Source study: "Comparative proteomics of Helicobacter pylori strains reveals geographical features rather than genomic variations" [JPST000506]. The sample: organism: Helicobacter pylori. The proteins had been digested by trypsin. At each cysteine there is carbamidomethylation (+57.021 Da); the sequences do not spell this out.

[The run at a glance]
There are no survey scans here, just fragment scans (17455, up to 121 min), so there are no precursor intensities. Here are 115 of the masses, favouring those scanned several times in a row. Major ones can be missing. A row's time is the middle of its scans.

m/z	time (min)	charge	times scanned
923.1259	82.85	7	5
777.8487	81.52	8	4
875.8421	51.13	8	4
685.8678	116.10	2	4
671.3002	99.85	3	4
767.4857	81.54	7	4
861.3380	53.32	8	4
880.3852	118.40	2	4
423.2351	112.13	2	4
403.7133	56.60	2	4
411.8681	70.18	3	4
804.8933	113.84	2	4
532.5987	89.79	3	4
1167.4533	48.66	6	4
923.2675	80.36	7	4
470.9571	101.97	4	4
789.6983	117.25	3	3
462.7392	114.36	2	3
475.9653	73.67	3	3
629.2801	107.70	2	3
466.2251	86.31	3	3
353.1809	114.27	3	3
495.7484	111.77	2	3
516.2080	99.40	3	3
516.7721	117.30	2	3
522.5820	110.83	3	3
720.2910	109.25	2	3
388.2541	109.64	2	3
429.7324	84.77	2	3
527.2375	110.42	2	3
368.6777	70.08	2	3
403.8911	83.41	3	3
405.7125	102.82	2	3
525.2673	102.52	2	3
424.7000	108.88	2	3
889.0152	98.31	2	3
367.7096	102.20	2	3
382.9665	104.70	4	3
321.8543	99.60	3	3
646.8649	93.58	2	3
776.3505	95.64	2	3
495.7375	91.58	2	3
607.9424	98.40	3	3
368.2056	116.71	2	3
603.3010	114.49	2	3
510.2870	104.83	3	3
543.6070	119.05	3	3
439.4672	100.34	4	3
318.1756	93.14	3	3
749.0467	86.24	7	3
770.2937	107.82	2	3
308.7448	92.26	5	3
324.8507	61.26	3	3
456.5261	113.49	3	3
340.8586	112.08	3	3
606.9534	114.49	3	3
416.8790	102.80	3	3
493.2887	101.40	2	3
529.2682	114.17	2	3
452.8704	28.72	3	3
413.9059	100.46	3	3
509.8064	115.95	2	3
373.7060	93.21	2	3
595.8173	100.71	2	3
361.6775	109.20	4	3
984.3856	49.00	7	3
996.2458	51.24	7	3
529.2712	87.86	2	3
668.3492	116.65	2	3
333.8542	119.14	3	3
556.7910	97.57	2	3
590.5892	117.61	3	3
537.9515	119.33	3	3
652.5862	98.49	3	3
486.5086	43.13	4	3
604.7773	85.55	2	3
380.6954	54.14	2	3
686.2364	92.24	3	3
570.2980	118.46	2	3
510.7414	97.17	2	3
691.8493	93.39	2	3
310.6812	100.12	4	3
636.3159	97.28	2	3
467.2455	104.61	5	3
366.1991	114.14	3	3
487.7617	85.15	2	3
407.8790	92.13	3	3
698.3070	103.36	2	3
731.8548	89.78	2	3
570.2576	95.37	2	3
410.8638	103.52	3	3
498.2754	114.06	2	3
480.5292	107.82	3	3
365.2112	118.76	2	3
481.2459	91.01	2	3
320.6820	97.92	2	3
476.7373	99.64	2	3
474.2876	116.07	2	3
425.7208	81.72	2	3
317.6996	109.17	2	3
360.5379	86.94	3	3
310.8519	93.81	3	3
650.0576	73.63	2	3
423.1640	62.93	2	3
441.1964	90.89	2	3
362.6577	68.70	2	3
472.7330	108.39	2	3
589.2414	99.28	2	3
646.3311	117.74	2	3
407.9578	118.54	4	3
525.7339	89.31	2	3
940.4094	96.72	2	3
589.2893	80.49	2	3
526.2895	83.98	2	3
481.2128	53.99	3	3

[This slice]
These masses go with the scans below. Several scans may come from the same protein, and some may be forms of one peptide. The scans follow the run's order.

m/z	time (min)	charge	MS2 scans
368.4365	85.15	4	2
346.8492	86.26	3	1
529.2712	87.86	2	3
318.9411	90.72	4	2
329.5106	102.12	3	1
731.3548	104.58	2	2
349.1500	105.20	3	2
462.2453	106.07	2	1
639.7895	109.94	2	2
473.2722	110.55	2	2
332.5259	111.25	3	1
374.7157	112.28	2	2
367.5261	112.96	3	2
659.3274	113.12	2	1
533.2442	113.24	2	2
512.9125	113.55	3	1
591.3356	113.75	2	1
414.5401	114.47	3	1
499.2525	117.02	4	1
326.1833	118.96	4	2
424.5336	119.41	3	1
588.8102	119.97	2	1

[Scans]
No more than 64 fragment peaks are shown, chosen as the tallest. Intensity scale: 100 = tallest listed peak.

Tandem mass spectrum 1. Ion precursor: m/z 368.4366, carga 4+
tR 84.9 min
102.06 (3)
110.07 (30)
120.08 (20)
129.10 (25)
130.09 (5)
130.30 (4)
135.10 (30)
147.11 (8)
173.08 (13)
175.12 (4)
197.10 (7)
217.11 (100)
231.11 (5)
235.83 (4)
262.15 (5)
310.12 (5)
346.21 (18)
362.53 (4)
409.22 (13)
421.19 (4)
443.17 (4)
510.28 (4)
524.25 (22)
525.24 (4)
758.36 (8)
What each peak is: 175.12 y1 | 262.15 y2 | 409.22 y3 | 524.25 y4 | 758.36 y6 | 421.19 b4-NH3 | 310.12 internal DGH | 510.28 internal HFKP | 110.07 Imm-H | 120.08 Imm-F
Proposed peptide: KDGHFKPHDFSR
Probability: 90%
Protein: Alcohol dehydrogenase (AM496_02885, A0ABD4B6E0)

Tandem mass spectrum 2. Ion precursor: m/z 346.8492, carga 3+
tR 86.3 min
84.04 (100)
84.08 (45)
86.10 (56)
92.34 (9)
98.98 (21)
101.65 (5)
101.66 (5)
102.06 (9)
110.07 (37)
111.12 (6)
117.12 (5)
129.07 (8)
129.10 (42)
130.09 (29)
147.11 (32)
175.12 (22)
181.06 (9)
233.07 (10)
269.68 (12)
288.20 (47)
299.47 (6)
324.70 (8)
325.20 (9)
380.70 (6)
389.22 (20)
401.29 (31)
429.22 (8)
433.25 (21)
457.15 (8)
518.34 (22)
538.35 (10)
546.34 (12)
What each peak is: 175.12 y1 | 288.20 y2 | 401.29 y3 | 538.35 y4 | 269.68 y4 2+ | 325.20 y5-NH3 2+ | 389.22 y6-H2O 2+ | 102.06 a1 | 84.04 Imm-E-H2O | 86.10 Imm-L/I | 110.07 Imm-H
Proposed peptide: ENEQHILR
Probability: 95%
Protein: Ribosome maturation factor RimP (rimP, A0A1Q9JBI3)

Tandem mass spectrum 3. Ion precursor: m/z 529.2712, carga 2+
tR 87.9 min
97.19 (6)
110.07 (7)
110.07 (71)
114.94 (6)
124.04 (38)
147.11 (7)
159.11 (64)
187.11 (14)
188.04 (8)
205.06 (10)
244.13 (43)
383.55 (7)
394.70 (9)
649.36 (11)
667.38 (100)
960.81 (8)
What each peak is: 147.11 y1 | 667.38 y6 | 187.11 b2 | 244.13 b3 | 649.36 y6-H2O | 159.11 a2 | 205.06 internal GM[+15.9949]
Proposed peptide: SVGM[+15.9949]PPQTPK
Probability: 90%
Protein: a variant or close relative of Urease accessory protein UreF (ureF, A0A7K1NZ16)

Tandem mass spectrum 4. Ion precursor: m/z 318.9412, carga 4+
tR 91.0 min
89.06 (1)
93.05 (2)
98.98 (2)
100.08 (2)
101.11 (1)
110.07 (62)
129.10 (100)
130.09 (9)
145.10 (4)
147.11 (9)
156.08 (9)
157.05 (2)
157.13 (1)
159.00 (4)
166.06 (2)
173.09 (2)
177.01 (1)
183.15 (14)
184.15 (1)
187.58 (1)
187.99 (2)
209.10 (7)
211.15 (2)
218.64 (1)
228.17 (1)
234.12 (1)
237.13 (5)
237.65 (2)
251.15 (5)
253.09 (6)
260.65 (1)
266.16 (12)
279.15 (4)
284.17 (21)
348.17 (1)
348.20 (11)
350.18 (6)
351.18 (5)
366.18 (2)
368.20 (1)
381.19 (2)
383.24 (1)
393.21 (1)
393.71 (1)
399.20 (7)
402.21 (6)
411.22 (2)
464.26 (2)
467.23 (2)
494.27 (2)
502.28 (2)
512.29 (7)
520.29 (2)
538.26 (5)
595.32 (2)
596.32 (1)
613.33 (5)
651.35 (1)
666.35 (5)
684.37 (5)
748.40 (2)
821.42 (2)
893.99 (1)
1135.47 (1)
What each peak is: 147.11 y1 | 284.17 y2 | 399.20 y3 | 512.29 y4 | 613.33 y5 | 684.37 y6 | 821.42 y7 | 411.22 y7 2+ | 129.10 y1-H2O | 130.09 y1-NH3 | 266.16 y2-H2O | 381.19 y3-H2O | 494.27 y4-H2O | 595.32 y5-H2O | 666.35 y6-H2O | 402.21 y7-H2O 2+ | 348.20 internal PIH | 366.18 internal LDH | 467.23 internal TLDH | 520.29 internal PIHAT | 101.11 Imm-K | 110.07 Imm-H
Proposed peptide: LKPIHATLDHK
Probability: 99%
Protein: Cytochrome C biogenesis protein (F7218_06870, A0A7K1P1I0)

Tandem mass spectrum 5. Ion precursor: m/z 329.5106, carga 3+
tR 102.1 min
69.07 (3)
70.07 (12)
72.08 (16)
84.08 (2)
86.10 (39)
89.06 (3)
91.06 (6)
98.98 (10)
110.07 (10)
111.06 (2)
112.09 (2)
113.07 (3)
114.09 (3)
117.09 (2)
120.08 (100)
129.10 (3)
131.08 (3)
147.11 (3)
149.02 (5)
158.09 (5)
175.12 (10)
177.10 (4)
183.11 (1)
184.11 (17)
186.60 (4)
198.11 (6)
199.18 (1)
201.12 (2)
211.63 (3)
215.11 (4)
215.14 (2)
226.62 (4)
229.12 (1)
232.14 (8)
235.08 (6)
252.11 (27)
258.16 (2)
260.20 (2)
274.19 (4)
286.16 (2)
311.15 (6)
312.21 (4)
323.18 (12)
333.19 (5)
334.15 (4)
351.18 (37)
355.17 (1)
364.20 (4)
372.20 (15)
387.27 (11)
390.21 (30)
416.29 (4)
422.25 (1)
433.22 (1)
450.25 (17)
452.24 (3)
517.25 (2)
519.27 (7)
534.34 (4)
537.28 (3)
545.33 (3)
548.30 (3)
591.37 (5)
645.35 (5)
What each peak is: 175.12 y1 | 232.14 y2 | 390.21 y4 | 537.28 y5 | 252.11 b2 | 351.18 b3 | 450.25 b4 | 158.09 y1-NH3 | 215.11 y2-NH3 | 372.20 y4-H2O | 186.60 y4-H2O 2+ | 519.27 y5-H2O | 235.08 b2-NH3 | 334.15 b3-NH3 | 433.22 b4-NH3 | 422.25 a4 | 72.08 Imm-V | 110.07 Imm-H | 112.09 Imm-R-NH3 | 120.08 Imm-F
Proposed peptide: NHVVFGTGR
Probability: 99%
Protein: SDR family oxidoreductase (EC518_00775, A0A438Y0S4)

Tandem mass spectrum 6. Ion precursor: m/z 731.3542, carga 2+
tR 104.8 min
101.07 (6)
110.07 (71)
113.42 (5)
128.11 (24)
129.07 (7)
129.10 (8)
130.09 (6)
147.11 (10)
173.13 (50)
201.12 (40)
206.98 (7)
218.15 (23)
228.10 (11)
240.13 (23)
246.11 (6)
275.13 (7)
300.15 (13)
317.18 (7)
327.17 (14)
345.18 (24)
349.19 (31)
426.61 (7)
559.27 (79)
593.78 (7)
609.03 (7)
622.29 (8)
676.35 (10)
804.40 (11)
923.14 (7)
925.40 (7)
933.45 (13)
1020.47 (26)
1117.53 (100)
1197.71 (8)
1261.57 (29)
What each peak is: 147.11 y1 | 218.15 y2 | 349.19 y3 | 676.35 y6 | 804.40 y7 | 933.45 y8 | 1020.47 y9 | 1117.53 y10 | 559.27 y10 2+ | 201.12 b2 | 345.18 b4 | 129.10 y1-H2O | 130.09 y1-NH3 | 593.78 y11-H2O 2+ | 622.29 y12-H2O 2+ | 240.13 b3-H2O | 327.17 b4-H2O | 173.13 a2 | 317.18 a4 | 228.10 internal TGS-H2O | 246.11 internal TGS | 101.07 Imm-Q
Proposed peptide: VTGSPSEQNNVMAK
Probability: 99%
Protein: TonB-dependent receptor (BIZ48_06480, A0A1Q9JC68)

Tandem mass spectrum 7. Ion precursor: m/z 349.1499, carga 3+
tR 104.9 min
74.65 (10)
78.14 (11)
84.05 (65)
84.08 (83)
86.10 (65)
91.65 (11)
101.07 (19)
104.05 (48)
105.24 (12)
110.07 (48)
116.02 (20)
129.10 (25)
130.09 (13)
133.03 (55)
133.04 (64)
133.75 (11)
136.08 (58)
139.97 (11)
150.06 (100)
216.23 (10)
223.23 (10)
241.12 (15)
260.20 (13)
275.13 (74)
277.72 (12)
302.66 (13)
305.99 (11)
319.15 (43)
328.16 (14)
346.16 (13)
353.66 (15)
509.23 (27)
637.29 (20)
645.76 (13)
What each peak is: 150.06 y1 | 275.13 b2 | 346.16 b3 | 509.23 b4 | 637.29 b5 | 319.15 b5 2+ | 328.16 b3-H2O | 84.05 Imm-Q-NH3 | 101.07 Imm-Q | 104.05 Imm-M | 110.07 Imm-H | 133.04 Imm-C(cam) | 136.08 Imm-Y
Proposed peptide: HHAYQCVM
Probability: 99%
Protein: Enolase (eno, P48285)

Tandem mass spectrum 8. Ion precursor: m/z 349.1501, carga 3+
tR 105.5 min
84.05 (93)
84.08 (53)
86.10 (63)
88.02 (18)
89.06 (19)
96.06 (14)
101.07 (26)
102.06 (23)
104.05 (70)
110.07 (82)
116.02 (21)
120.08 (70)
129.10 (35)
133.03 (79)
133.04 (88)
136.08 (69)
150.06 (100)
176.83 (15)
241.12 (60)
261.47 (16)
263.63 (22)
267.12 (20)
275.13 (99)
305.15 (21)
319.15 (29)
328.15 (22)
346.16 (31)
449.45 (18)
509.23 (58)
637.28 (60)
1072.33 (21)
Same precursor as scan 7. Recurring here: that scan's b2, b3, b4, b5, b5 2+ and y1.
What each peak is: 150.06 y1 | 275.13 b2 | 346.16 b3 | 509.23 b4 | 637.28 b5 | 319.15 b5 2+ | 328.15 b3-H2O | 84.05 Imm-Q-NH3 | 101.07 Imm-Q | 104.05 Imm-M | 110.07 Imm-H | 133.04 Imm-C(cam) | 136.08 Imm-Y
Proposed peptide: HHAYQCVM
Probability: 99%
Protein: Enolase (eno, P48285)

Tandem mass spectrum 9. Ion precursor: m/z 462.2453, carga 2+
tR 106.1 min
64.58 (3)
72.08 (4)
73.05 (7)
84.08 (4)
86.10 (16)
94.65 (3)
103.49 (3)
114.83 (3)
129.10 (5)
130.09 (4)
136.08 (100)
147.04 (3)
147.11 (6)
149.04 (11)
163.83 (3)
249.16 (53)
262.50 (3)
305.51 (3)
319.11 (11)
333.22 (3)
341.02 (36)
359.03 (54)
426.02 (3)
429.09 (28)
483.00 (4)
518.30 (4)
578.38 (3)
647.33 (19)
What each peak is: 147.11 y1 | 333.22 y3 | 518.30 y5 | 647.33 y6 | 129.10 y1-H2O | 130.09 y1-NH3 | 249.16 a2 | 72.08 Imm-V | 84.08 Imm-K-NH3 | 86.10 Imm-L/I | 136.08 Imm-Y
Proposed peptide: YLENASVK
Probability: 75%
Protein: Leucine--tRNA ligase (leuS, P56457), if the peptide is right

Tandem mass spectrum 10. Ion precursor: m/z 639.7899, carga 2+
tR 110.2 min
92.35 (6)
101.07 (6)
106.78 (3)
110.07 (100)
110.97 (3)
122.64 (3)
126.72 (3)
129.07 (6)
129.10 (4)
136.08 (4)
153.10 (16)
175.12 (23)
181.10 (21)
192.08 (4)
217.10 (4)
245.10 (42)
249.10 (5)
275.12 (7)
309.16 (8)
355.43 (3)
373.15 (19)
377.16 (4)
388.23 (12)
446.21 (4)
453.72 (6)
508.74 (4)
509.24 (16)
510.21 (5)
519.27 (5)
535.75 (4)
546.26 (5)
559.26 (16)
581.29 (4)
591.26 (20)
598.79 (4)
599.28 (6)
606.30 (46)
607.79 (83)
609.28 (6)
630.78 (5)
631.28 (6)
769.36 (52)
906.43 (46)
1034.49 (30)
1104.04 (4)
What each peak is: 175.12 y1 | 388.23 y4 | 519.27 y5 | 606.30 y6 | 769.36 y7 | 906.43 y8 | 453.72 y8 2+ | 1034.49 y9 | 591.26 y10 2+ | 245.10 b2 | 373.15 b3 | 510.21 b4 | 508.74 y9-H2O 2+ | 559.26 y10-CH4SO 2+ | 181.10 b2-CH4SO | 309.16 b3-CH4SO | 446.21 b4-CH4SO | 217.10 a2 | 607.79 prec-CH4SO 2+ | 630.78 prec-H2O 2+ | 101.07 Imm-Q | 110.07 Imm-H | 136.08 Imm-Y | 631.28 prec-H2O 2+ M+1
Proposed peptide: PM[+15.9949]QHYSMGGVR
Probability: 99%
Protein: Fumarate reductase flavoprotein subunit (frdA, O06913)

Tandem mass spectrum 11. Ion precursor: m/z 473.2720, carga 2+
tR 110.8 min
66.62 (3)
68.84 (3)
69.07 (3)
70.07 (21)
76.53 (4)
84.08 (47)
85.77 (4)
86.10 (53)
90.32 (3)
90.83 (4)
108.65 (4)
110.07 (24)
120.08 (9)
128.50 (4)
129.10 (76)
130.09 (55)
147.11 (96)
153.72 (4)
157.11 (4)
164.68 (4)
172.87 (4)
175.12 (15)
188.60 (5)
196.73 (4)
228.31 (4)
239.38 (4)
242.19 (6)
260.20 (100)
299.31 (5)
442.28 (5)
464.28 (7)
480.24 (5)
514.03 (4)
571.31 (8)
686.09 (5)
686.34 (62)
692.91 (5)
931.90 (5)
What each peak is: 147.11 y1 | 260.20 y2 | 442.28 b4 | 686.34 b6 | 129.10 y1-H2O | 130.09 y1-NH3 | 242.19 y2-H2O | 84.08 Imm-K-NH3 | 86.10 Imm-L/I
Proposed peptide: RVSVEDIK
Probability: 95%
Protein: Efflux RND transporter permease subunit HefC (hefC, A0A7K1P0W8)

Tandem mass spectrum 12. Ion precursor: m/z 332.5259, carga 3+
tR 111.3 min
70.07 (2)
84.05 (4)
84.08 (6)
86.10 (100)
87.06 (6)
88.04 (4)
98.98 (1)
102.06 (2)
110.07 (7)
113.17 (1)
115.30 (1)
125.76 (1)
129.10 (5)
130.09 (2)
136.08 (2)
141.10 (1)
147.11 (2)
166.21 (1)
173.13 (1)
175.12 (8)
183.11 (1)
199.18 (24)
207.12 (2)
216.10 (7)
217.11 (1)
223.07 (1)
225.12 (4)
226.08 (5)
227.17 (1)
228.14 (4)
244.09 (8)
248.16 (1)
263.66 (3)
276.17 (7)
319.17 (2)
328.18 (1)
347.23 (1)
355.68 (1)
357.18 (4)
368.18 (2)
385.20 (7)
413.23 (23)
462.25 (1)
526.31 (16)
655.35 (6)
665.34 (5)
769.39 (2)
What each peak is: 175.12 y1 | 276.17 y2 | 413.23 y3 | 207.12 y3 2+ | 526.31 y4 | 263.66 y4 2+ | 655.35 y5 | 328.18 y5 2+ | 769.39 y6 | 385.20 y6 2+ | 227.17 b2 | 319.17 y5-H2O 2+ | 199.18 a2 | 216.10 internal NE-CO | 226.08 internal NE-H2O | 228.14 internal IN | 244.09 internal NE | 357.18 internal INE | 84.05 Imm-E-H2O | 86.10 Imm-L/I | 87.06 Imm-N | 102.06 Imm-E | 110.07 Imm-H
Proposed peptide: LINEIHTR
Probability: 99%
Protein: Phosphoribosyltransferase (B0X56_04280, A0A2T6SR47)

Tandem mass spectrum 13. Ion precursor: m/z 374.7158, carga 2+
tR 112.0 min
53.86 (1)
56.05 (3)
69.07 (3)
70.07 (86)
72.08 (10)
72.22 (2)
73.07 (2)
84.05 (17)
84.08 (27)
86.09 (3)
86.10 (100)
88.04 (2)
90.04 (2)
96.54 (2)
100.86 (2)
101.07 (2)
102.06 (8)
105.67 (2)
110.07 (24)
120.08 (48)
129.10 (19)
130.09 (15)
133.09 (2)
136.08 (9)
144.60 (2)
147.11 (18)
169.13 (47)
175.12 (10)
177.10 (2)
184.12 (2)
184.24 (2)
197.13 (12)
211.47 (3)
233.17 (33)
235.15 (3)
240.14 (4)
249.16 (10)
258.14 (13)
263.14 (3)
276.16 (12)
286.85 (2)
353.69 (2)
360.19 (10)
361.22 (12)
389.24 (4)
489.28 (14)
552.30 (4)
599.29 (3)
What each peak is: none
Proposed peptide: unidentified

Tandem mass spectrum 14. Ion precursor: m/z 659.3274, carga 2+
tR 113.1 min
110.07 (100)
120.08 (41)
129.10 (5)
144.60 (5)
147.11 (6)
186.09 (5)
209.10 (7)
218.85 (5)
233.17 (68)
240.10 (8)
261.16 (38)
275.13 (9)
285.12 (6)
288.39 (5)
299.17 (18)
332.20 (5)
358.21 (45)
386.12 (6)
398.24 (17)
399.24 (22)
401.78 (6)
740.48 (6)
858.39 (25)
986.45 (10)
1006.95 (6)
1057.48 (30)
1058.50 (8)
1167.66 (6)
What each peak is: 147.11 y1 | 358.21 y3 | 858.39 y7 | 986.45 y8 | 261.16 b2 | 332.20 b3 | 129.10 y1-H2O | 233.17 a2 | 120.08 Imm-F
Proposed peptide: FLAQNEQEPNK
Probability: 99%
Protein: a variant or close relative of Ribonucleoside-diphosphate reductase subunit alpha (nrdA, Q9ZLF9)

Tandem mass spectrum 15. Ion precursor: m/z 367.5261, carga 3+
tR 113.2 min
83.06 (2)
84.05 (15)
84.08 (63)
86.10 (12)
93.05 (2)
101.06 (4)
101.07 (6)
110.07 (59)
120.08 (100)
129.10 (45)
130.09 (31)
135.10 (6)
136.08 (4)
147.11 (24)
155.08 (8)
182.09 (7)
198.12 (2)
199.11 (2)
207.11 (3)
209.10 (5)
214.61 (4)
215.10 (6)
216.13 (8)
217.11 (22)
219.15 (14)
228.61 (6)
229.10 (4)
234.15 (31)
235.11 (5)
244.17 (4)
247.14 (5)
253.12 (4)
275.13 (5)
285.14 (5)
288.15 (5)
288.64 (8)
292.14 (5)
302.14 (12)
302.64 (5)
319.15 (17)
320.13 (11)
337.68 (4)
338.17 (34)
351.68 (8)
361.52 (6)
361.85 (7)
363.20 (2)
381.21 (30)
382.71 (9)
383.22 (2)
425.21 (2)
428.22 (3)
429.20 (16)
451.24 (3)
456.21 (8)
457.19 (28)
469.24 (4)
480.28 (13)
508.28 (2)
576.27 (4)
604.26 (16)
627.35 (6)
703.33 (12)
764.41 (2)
What each peak is: 147.11 y1 | 234.15 y2 | 381.21 y3 | 480.28 y4 | 627.35 y5 | 764.41 y6 | 382.71 y6 2+ | 451.24 y7 2+ | 129.10 y1-H2O | 130.09 y1-NH3 | 216.13 y2-H2O | 363.20 y3-H2O | 182.09 b2-H2O | 319.15 b3-H2O | 320.13 b3-NH3 | 456.21 b4-H2O | 457.19 b4-NH3 | 228.61 b4-H2O 2+ | 229.10 b4-NH3 2+ | 604.26 b5-NH3 | 302.14 b5-H2O 2+ | 703.33 b6-NH3 | 351.68 b6-H2O 2+ | 425.21 b7-H2O 2+ | 101.07 a1 | 361.52 prec-H2O 3+ | 361.85 prec-NH3 3+ | 207.11 internal FS-CO | 209.10 internal AH | 219.15 internal FV-CO | 235.11 internal FS | 247.14 internal FV | 275.13 internal HH | 285.14 internal HF | 84.05 Imm-Q-NH3 | 84.08 Imm-K-NH3 | 110.07 Imm-H | 120.08 Imm-F
Proposed peptide: QAHHFVFSK
Probability: 99%
Protein: UDP-3-O-acyl-N-acetylglucosamine deacetylase (lpxC, O25692)

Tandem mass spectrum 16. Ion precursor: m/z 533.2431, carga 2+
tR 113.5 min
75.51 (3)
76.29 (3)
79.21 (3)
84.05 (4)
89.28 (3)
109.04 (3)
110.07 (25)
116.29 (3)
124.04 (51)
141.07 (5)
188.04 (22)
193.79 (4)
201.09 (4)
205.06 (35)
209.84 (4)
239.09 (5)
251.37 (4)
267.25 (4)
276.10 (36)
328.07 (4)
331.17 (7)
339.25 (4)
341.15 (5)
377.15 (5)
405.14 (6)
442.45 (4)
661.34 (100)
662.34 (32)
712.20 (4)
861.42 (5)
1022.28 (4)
What each peak is: 661.34 y6 | 331.17 y6 2+ | 861.42 y8 | 205.06 b2 | 276.10 b3 | 405.14 b4 | 141.07 b2-CH4SO | 341.15 b4-CH4SO | 377.15 a4 | 201.09 internal AE | 84.05 Imm-E-H2O
Proposed peptide: GM[+15.9949]AEPGFNAR
Probability: 90%
Protein: TonB-dependent receptor (BIZ48_06480, A0A1Q9JC68)

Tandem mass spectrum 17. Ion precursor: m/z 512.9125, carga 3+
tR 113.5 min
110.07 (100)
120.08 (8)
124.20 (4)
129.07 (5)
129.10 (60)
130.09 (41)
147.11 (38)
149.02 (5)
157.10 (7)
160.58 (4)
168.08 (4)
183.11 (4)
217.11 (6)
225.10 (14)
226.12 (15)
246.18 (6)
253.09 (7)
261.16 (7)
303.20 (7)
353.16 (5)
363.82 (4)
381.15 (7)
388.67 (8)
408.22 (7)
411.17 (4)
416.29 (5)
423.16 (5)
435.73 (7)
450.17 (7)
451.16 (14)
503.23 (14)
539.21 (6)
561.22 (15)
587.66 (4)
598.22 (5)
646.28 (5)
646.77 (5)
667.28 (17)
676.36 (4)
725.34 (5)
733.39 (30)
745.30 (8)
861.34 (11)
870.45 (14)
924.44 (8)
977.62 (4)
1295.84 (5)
What each peak is: 147.11 y1 | 246.18 y2 | 303.20 y3 | 416.29 y4 | 676.36 y6 | 733.39 y7 | 870.45 y8 | 435.73 y8 2+ | 129.07 b2 | 381.15 b4 | 539.21 b6 | 667.28 b7 | 561.22 b11 2+ | 646.28 b13 2+ | 129.10 y1-H2O | 130.09 y1-NH3 | 450.17 b5-H2O | 353.16 a4 | 157.10 internal GV | 225.10 internal HS | 253.09 internal DH | 110.07 Imm-H
Proposed peptide: GADHSAQHGMELGVK
Probability: 99%
Protein: Outer membrane protein (F7209_03205, A0ABD6HIR6)

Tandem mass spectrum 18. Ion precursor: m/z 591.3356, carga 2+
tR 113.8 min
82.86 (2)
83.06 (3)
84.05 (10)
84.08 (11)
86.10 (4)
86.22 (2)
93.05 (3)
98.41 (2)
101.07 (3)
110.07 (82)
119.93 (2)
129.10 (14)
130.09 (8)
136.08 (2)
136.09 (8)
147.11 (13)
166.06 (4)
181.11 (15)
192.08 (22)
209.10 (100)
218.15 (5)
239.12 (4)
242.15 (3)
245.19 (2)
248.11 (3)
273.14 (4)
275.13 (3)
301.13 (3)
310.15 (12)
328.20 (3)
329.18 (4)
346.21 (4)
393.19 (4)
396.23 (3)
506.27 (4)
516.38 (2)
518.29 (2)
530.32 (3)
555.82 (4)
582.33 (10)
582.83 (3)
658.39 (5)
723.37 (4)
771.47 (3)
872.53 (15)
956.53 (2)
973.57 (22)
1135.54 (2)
What each peak is: 147.11 y1 | 218.15 y2 | 346.21 y3 | 530.32 y5 | 658.39 y6 | 771.47 y7 | 872.53 y8 | 973.57 y9 | 555.82 y10 2+ | 209.10 b2 | 310.15 b3 | 723.37 b7 | 518.29 b10 2+ | 129.10 y1-H2O | 130.09 y1-NH3 | 328.20 y3-H2O | 329.18 y3-NH3 | 956.53 y9-NH3 | 393.19 b4-H2O | 506.27 b5-H2O | 181.11 a2 | 582.33 prec-H2O 2+ | 582.83 prec-NH3 2+ | 239.12 internal HT | 242.15 internal IQ | 84.05 Imm-Q-NH3 | 84.08 Imm-K-NH3 | 86.10 Imm-L/I | 101.07 Imm-Q | 110.07 Imm-H
Proposed peptide: AHTTIQALQAK
Probability: 99%
Protein: Ribbon-helix-helix protein CopG domain-containing protein (B0X41_04900, A0AB36KF63)

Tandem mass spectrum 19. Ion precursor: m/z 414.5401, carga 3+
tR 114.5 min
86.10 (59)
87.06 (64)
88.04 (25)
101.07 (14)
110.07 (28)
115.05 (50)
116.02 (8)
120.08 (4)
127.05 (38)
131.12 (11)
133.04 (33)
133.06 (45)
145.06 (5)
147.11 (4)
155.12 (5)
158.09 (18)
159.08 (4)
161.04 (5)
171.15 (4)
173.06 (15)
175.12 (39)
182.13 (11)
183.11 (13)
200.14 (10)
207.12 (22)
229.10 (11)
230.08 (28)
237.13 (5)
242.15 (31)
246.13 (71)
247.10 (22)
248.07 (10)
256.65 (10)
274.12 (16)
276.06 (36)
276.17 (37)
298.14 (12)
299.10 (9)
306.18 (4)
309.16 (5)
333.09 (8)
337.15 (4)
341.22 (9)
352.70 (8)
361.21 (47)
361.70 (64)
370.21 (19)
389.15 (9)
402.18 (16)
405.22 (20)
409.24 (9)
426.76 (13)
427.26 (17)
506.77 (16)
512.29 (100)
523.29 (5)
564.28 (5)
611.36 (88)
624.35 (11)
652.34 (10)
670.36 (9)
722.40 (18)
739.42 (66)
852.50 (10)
What each peak is: 175.12 y1 | 276.17 y2 | 207.12 y3 2+ | 512.29 y4 | 256.65 y4 2+ | 611.36 y5 | 306.18 y5 2+ | 739.42 y6 | 370.21 y6 2+ | 852.50 y7 | 426.76 y7 2+ | 506.77 y8 2+ | 564.28 y9 2+ | 115.05 b2 | 230.08 b3 | 158.09 y1-NH3 | 722.40 y6-NH3 | 361.21 y6-H2O 2+ | 361.70 y6-NH3 2+ | 87.06 a2 | 145.06 internal GD-CO | 173.06 internal GD | 237.13 internal VH | 242.15 internal IQ | 246.13 internal CI-CO | 248.07 internal DC-CO | 274.12 internal CI | 276.06 internal DC | 333.09 internal GDC | 341.22 internal IQV | 389.15 internal DCI | 402.18 internal CIQ | 86.10 Imm-L/I | 88.04 Imm-D | 101.07 Imm-Q | 110.07 Imm-H | 133.04 Imm-C(cam)
Proposed peptide: GGDCIQVVHTR
Probability: 99%
Protein: DUF2130 domain-containing protein (HG562_05560, A0AAE7TRG5)

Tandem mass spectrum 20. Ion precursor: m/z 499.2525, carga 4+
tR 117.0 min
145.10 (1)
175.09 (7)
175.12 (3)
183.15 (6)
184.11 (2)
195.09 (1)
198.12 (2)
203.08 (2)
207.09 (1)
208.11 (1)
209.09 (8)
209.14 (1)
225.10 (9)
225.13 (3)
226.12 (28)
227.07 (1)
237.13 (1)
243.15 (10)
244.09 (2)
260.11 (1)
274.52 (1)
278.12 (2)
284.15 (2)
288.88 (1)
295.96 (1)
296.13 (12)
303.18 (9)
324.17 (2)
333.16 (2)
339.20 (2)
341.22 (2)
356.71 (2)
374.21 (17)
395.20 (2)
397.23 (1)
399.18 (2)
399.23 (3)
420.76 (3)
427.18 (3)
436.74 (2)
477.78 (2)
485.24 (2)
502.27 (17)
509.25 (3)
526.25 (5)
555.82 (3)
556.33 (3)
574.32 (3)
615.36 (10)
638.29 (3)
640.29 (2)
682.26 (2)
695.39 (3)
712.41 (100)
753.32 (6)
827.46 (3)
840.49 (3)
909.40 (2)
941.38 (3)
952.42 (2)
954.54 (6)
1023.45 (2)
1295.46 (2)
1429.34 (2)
What each peak is: 175.12 y1 | 303.18 y3 | 374.21 y4 | 502.27 y5 | 615.36 y6 | 712.41 y7 | 356.71 y7 2+ | 840.49 y8 | 420.76 y8 2+ | 954.54 y9 | 477.78 y9 2+ | 555.82 y11 2+ | 203.08 b2 | 427.18 b4 | 526.25 b5 | 640.29 b6 | 941.38 b9 | 485.24 y5-NH3 | 695.39 y7-NH3 | 175.09 a2 | 207.09 internal SH-H2O | 209.14 internal HV-CO | 225.10 internal SH | 237.13 internal HV | 243.15 internal NK | 244.09 internal NE | 278.12 internal ASH-H2O | 296.13 internal ASH | 324.17 internal SHV | 339.20 internal PIQ | 395.20 internal ASHV | 399.23 internal GVNK | 556.33 y11 2+ M+1
Proposed peptide: MASHVNEDGVNKPIQAGAR
Probability: 99%
Protein: Response regulator (EC547_02160, A0AB37V143)

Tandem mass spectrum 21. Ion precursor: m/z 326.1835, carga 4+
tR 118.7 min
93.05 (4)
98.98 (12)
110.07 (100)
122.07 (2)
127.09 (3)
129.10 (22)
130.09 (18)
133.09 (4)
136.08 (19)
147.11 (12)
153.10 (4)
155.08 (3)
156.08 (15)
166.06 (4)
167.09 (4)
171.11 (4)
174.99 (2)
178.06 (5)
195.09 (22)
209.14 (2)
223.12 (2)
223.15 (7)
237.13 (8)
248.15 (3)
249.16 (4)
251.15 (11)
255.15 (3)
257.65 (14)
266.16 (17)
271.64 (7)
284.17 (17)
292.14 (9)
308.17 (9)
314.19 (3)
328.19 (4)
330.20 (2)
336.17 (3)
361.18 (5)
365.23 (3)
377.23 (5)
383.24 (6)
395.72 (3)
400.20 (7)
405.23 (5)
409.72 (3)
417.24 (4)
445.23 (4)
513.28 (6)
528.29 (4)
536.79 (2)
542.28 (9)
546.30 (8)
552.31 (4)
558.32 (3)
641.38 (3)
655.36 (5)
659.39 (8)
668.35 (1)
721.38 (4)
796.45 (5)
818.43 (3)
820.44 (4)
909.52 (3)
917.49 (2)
What each peak is: 147.11 y1 | 284.17 y2 | 383.24 y3 | 546.30 y4 | 659.39 y5 | 330.20 y5 2+ | 796.45 y6 | 909.52 y7 | 552.31 y9 2+ | 129.10 y1-H2O | 130.09 y1-NH3 | 266.16 y2-H2O | 365.23 y3-H2O | 528.29 y4-H2O | 171.11 a2 | 127.09 internal PG-CO | 155.08 internal PG | 167.09 internal GH-CO | 195.09 internal GH | 209.14 internal VH-CO | 223.15 internal HL-CO | 237.13 internal VH | 251.15 internal HL | 292.14 internal PGH | 308.17 internal GHL | 400.20 internal YVH | 405.23 internal PGHL | 445.23 internal GHLH | 513.28 internal HLYV | 542.28 internal PGHLH | 655.36 internal PGHLHL | 110.07 Imm-H | 136.08 Imm-Y
Proposed peptide: TPGHLHLYVHK
Probability: 99%
Protein: DUF1882 domain-containing protein (DB721_00815, A0A1A9H603)

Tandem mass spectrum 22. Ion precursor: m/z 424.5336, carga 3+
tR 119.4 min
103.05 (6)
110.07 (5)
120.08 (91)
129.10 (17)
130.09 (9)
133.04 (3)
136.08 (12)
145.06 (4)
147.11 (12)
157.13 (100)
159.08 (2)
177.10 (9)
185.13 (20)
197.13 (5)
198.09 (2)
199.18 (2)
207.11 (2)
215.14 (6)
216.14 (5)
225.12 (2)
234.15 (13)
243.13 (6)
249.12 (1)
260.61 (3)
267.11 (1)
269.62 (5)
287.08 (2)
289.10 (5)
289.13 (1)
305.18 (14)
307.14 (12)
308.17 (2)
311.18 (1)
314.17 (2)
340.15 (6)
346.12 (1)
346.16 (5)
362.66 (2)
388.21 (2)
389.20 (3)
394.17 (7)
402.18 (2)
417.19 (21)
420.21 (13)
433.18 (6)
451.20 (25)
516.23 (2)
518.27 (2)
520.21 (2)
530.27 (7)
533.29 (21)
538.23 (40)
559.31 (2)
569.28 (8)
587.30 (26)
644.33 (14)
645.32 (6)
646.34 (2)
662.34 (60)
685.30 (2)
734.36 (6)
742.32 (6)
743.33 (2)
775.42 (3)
What each peak is: 147.11 y1 | 307.14 y2 | 394.17 y3 | 451.20 y4 | 538.23 y5 | 269.62 y5 2+ | 685.30 y6 | 742.32 y7 | 346.16 b3 | 417.19 b4 | 530.27 b5 | 587.30 b6 | 734.36 b7 | 129.10 y1-H2O | 130.09 y1-NH3 | 289.13 y2-H2O | 433.18 y4-H2O | 520.21 y5-H2O | 260.61 y5-H2O 2+ | 362.66 y7-H2O 2+ | 569.28 b6-H2O | 389.20 a4 | 145.06 internal SG | 157.13 internal AL-CO | 185.13 internal AL | 289.10 internal GCA | 120.08 Imm-F | 133.04 Imm-C(cam)
Proposed peptide: KGCALGFSGSCK
Probability: 99%
Protein: Beta-lactamase (HGK51_02420, A0ABD7CCH6)

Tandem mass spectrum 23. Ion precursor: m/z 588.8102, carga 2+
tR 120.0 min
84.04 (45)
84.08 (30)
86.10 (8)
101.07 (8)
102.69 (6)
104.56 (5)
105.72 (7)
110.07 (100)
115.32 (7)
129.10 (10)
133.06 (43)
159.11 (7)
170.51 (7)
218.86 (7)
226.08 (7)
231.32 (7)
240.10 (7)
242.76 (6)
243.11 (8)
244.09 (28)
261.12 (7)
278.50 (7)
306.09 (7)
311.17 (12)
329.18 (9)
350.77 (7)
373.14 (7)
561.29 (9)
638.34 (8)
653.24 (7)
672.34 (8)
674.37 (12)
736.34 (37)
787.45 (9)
What each peak is: 133.06 y1 | 261.12 y2 | 561.29 b5 | 674.37 b6 | 787.45 b7 | 243.11 y2-H2O | 244.09 y2-NH3 | 373.14 y3-NH3 | 84.04 Imm-E-H2O | 84.08 Imm-K-NH3 | 86.10 Imm-L/I | 101.07 Imm-Q
Proposed peptide: KTETTLIEQN
Probability: 99%
Protein: UPF0174 protein HP_1588 (HP_1588, O26107) (or a close relative)

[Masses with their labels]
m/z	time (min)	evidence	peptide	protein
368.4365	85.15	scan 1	KDGHFKPHDFSR	Alcohol dehydrogenase (A0ABD4B6E0)
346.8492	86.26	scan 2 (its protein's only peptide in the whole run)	ENEQHILR	rimP (rests on one peptide)
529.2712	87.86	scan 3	SVGM[+15.9949]PPQTPK	a variant or close relative of ureF
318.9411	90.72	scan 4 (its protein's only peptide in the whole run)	LKPIHATLDHK	Cytochrome C biogenesis protein (A0A7K1P1I0) (rests on one peptide)
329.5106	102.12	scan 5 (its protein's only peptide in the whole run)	NHVVFGTGR	SDR family oxidoreductase (A0A438Y0S4) (rests on one peptide)
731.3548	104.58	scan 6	VTGSPSEQNNVMAK	TonB-dependent receptor (A0A1Q9JC68)
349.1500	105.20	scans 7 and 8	HHAYQCVM	eno
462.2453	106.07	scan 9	YLENASVK (uncertain)	leuS, if the peptide is right
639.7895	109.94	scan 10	PM[+15.9949]QHYSMGGVR	frdA
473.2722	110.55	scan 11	RVSVEDIK	hefC
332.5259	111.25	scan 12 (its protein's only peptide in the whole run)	LINEIHTR	Phosphoribosyltransferase (A0A2T6SR47) (rests on one peptide)
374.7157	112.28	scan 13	unassigned	-
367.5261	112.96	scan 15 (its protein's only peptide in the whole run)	QAHHFVFSK	lpxC (rests on one peptide)
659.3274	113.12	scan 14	FLAQNEQEPNK	a variant or close relative of nrdA
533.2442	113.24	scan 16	GM[+15.9949]AEPGFNAR	TonB-dependent receptor (A0A1Q9JC68)
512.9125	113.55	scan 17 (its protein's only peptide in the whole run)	GADHSAQHGMELGVK	Outer membrane protein (A0ABD6HIR6) (rests on one peptide)
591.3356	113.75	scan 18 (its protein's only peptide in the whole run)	AHTTIQALQAK	Ribbon-helix-helix protein CopG domain-containing protein (A0AB36KF63) (rests on one peptide)
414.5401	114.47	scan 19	GGDCIQVVHTR	DUF2130 domain-containing protein (A0AAE7TRG5)
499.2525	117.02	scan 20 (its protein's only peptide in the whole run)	MASHVNEDGVNKPIQAGAR	Response regulator (A0AB37V143) (rests on one peptide)
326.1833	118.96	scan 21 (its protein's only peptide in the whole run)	TPGHLHLYVHK	DUF1882 domain-containing protein (A0A1A9H603) (rests on one peptide)
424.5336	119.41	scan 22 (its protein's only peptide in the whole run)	KGCALGFSGSCK	Beta-lactamase (A0ABD7CCH6) (rests on one peptide)
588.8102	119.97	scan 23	KTETTLIEQN	HP_1588 (or a close relative)

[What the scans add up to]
- Scans 6 and 16: 2 peptides of TonB-dependent receptor (BIZ48_06480, A0A1Q9JC68). These scans cover residues 241-254 and 797-806 of its 813 residues.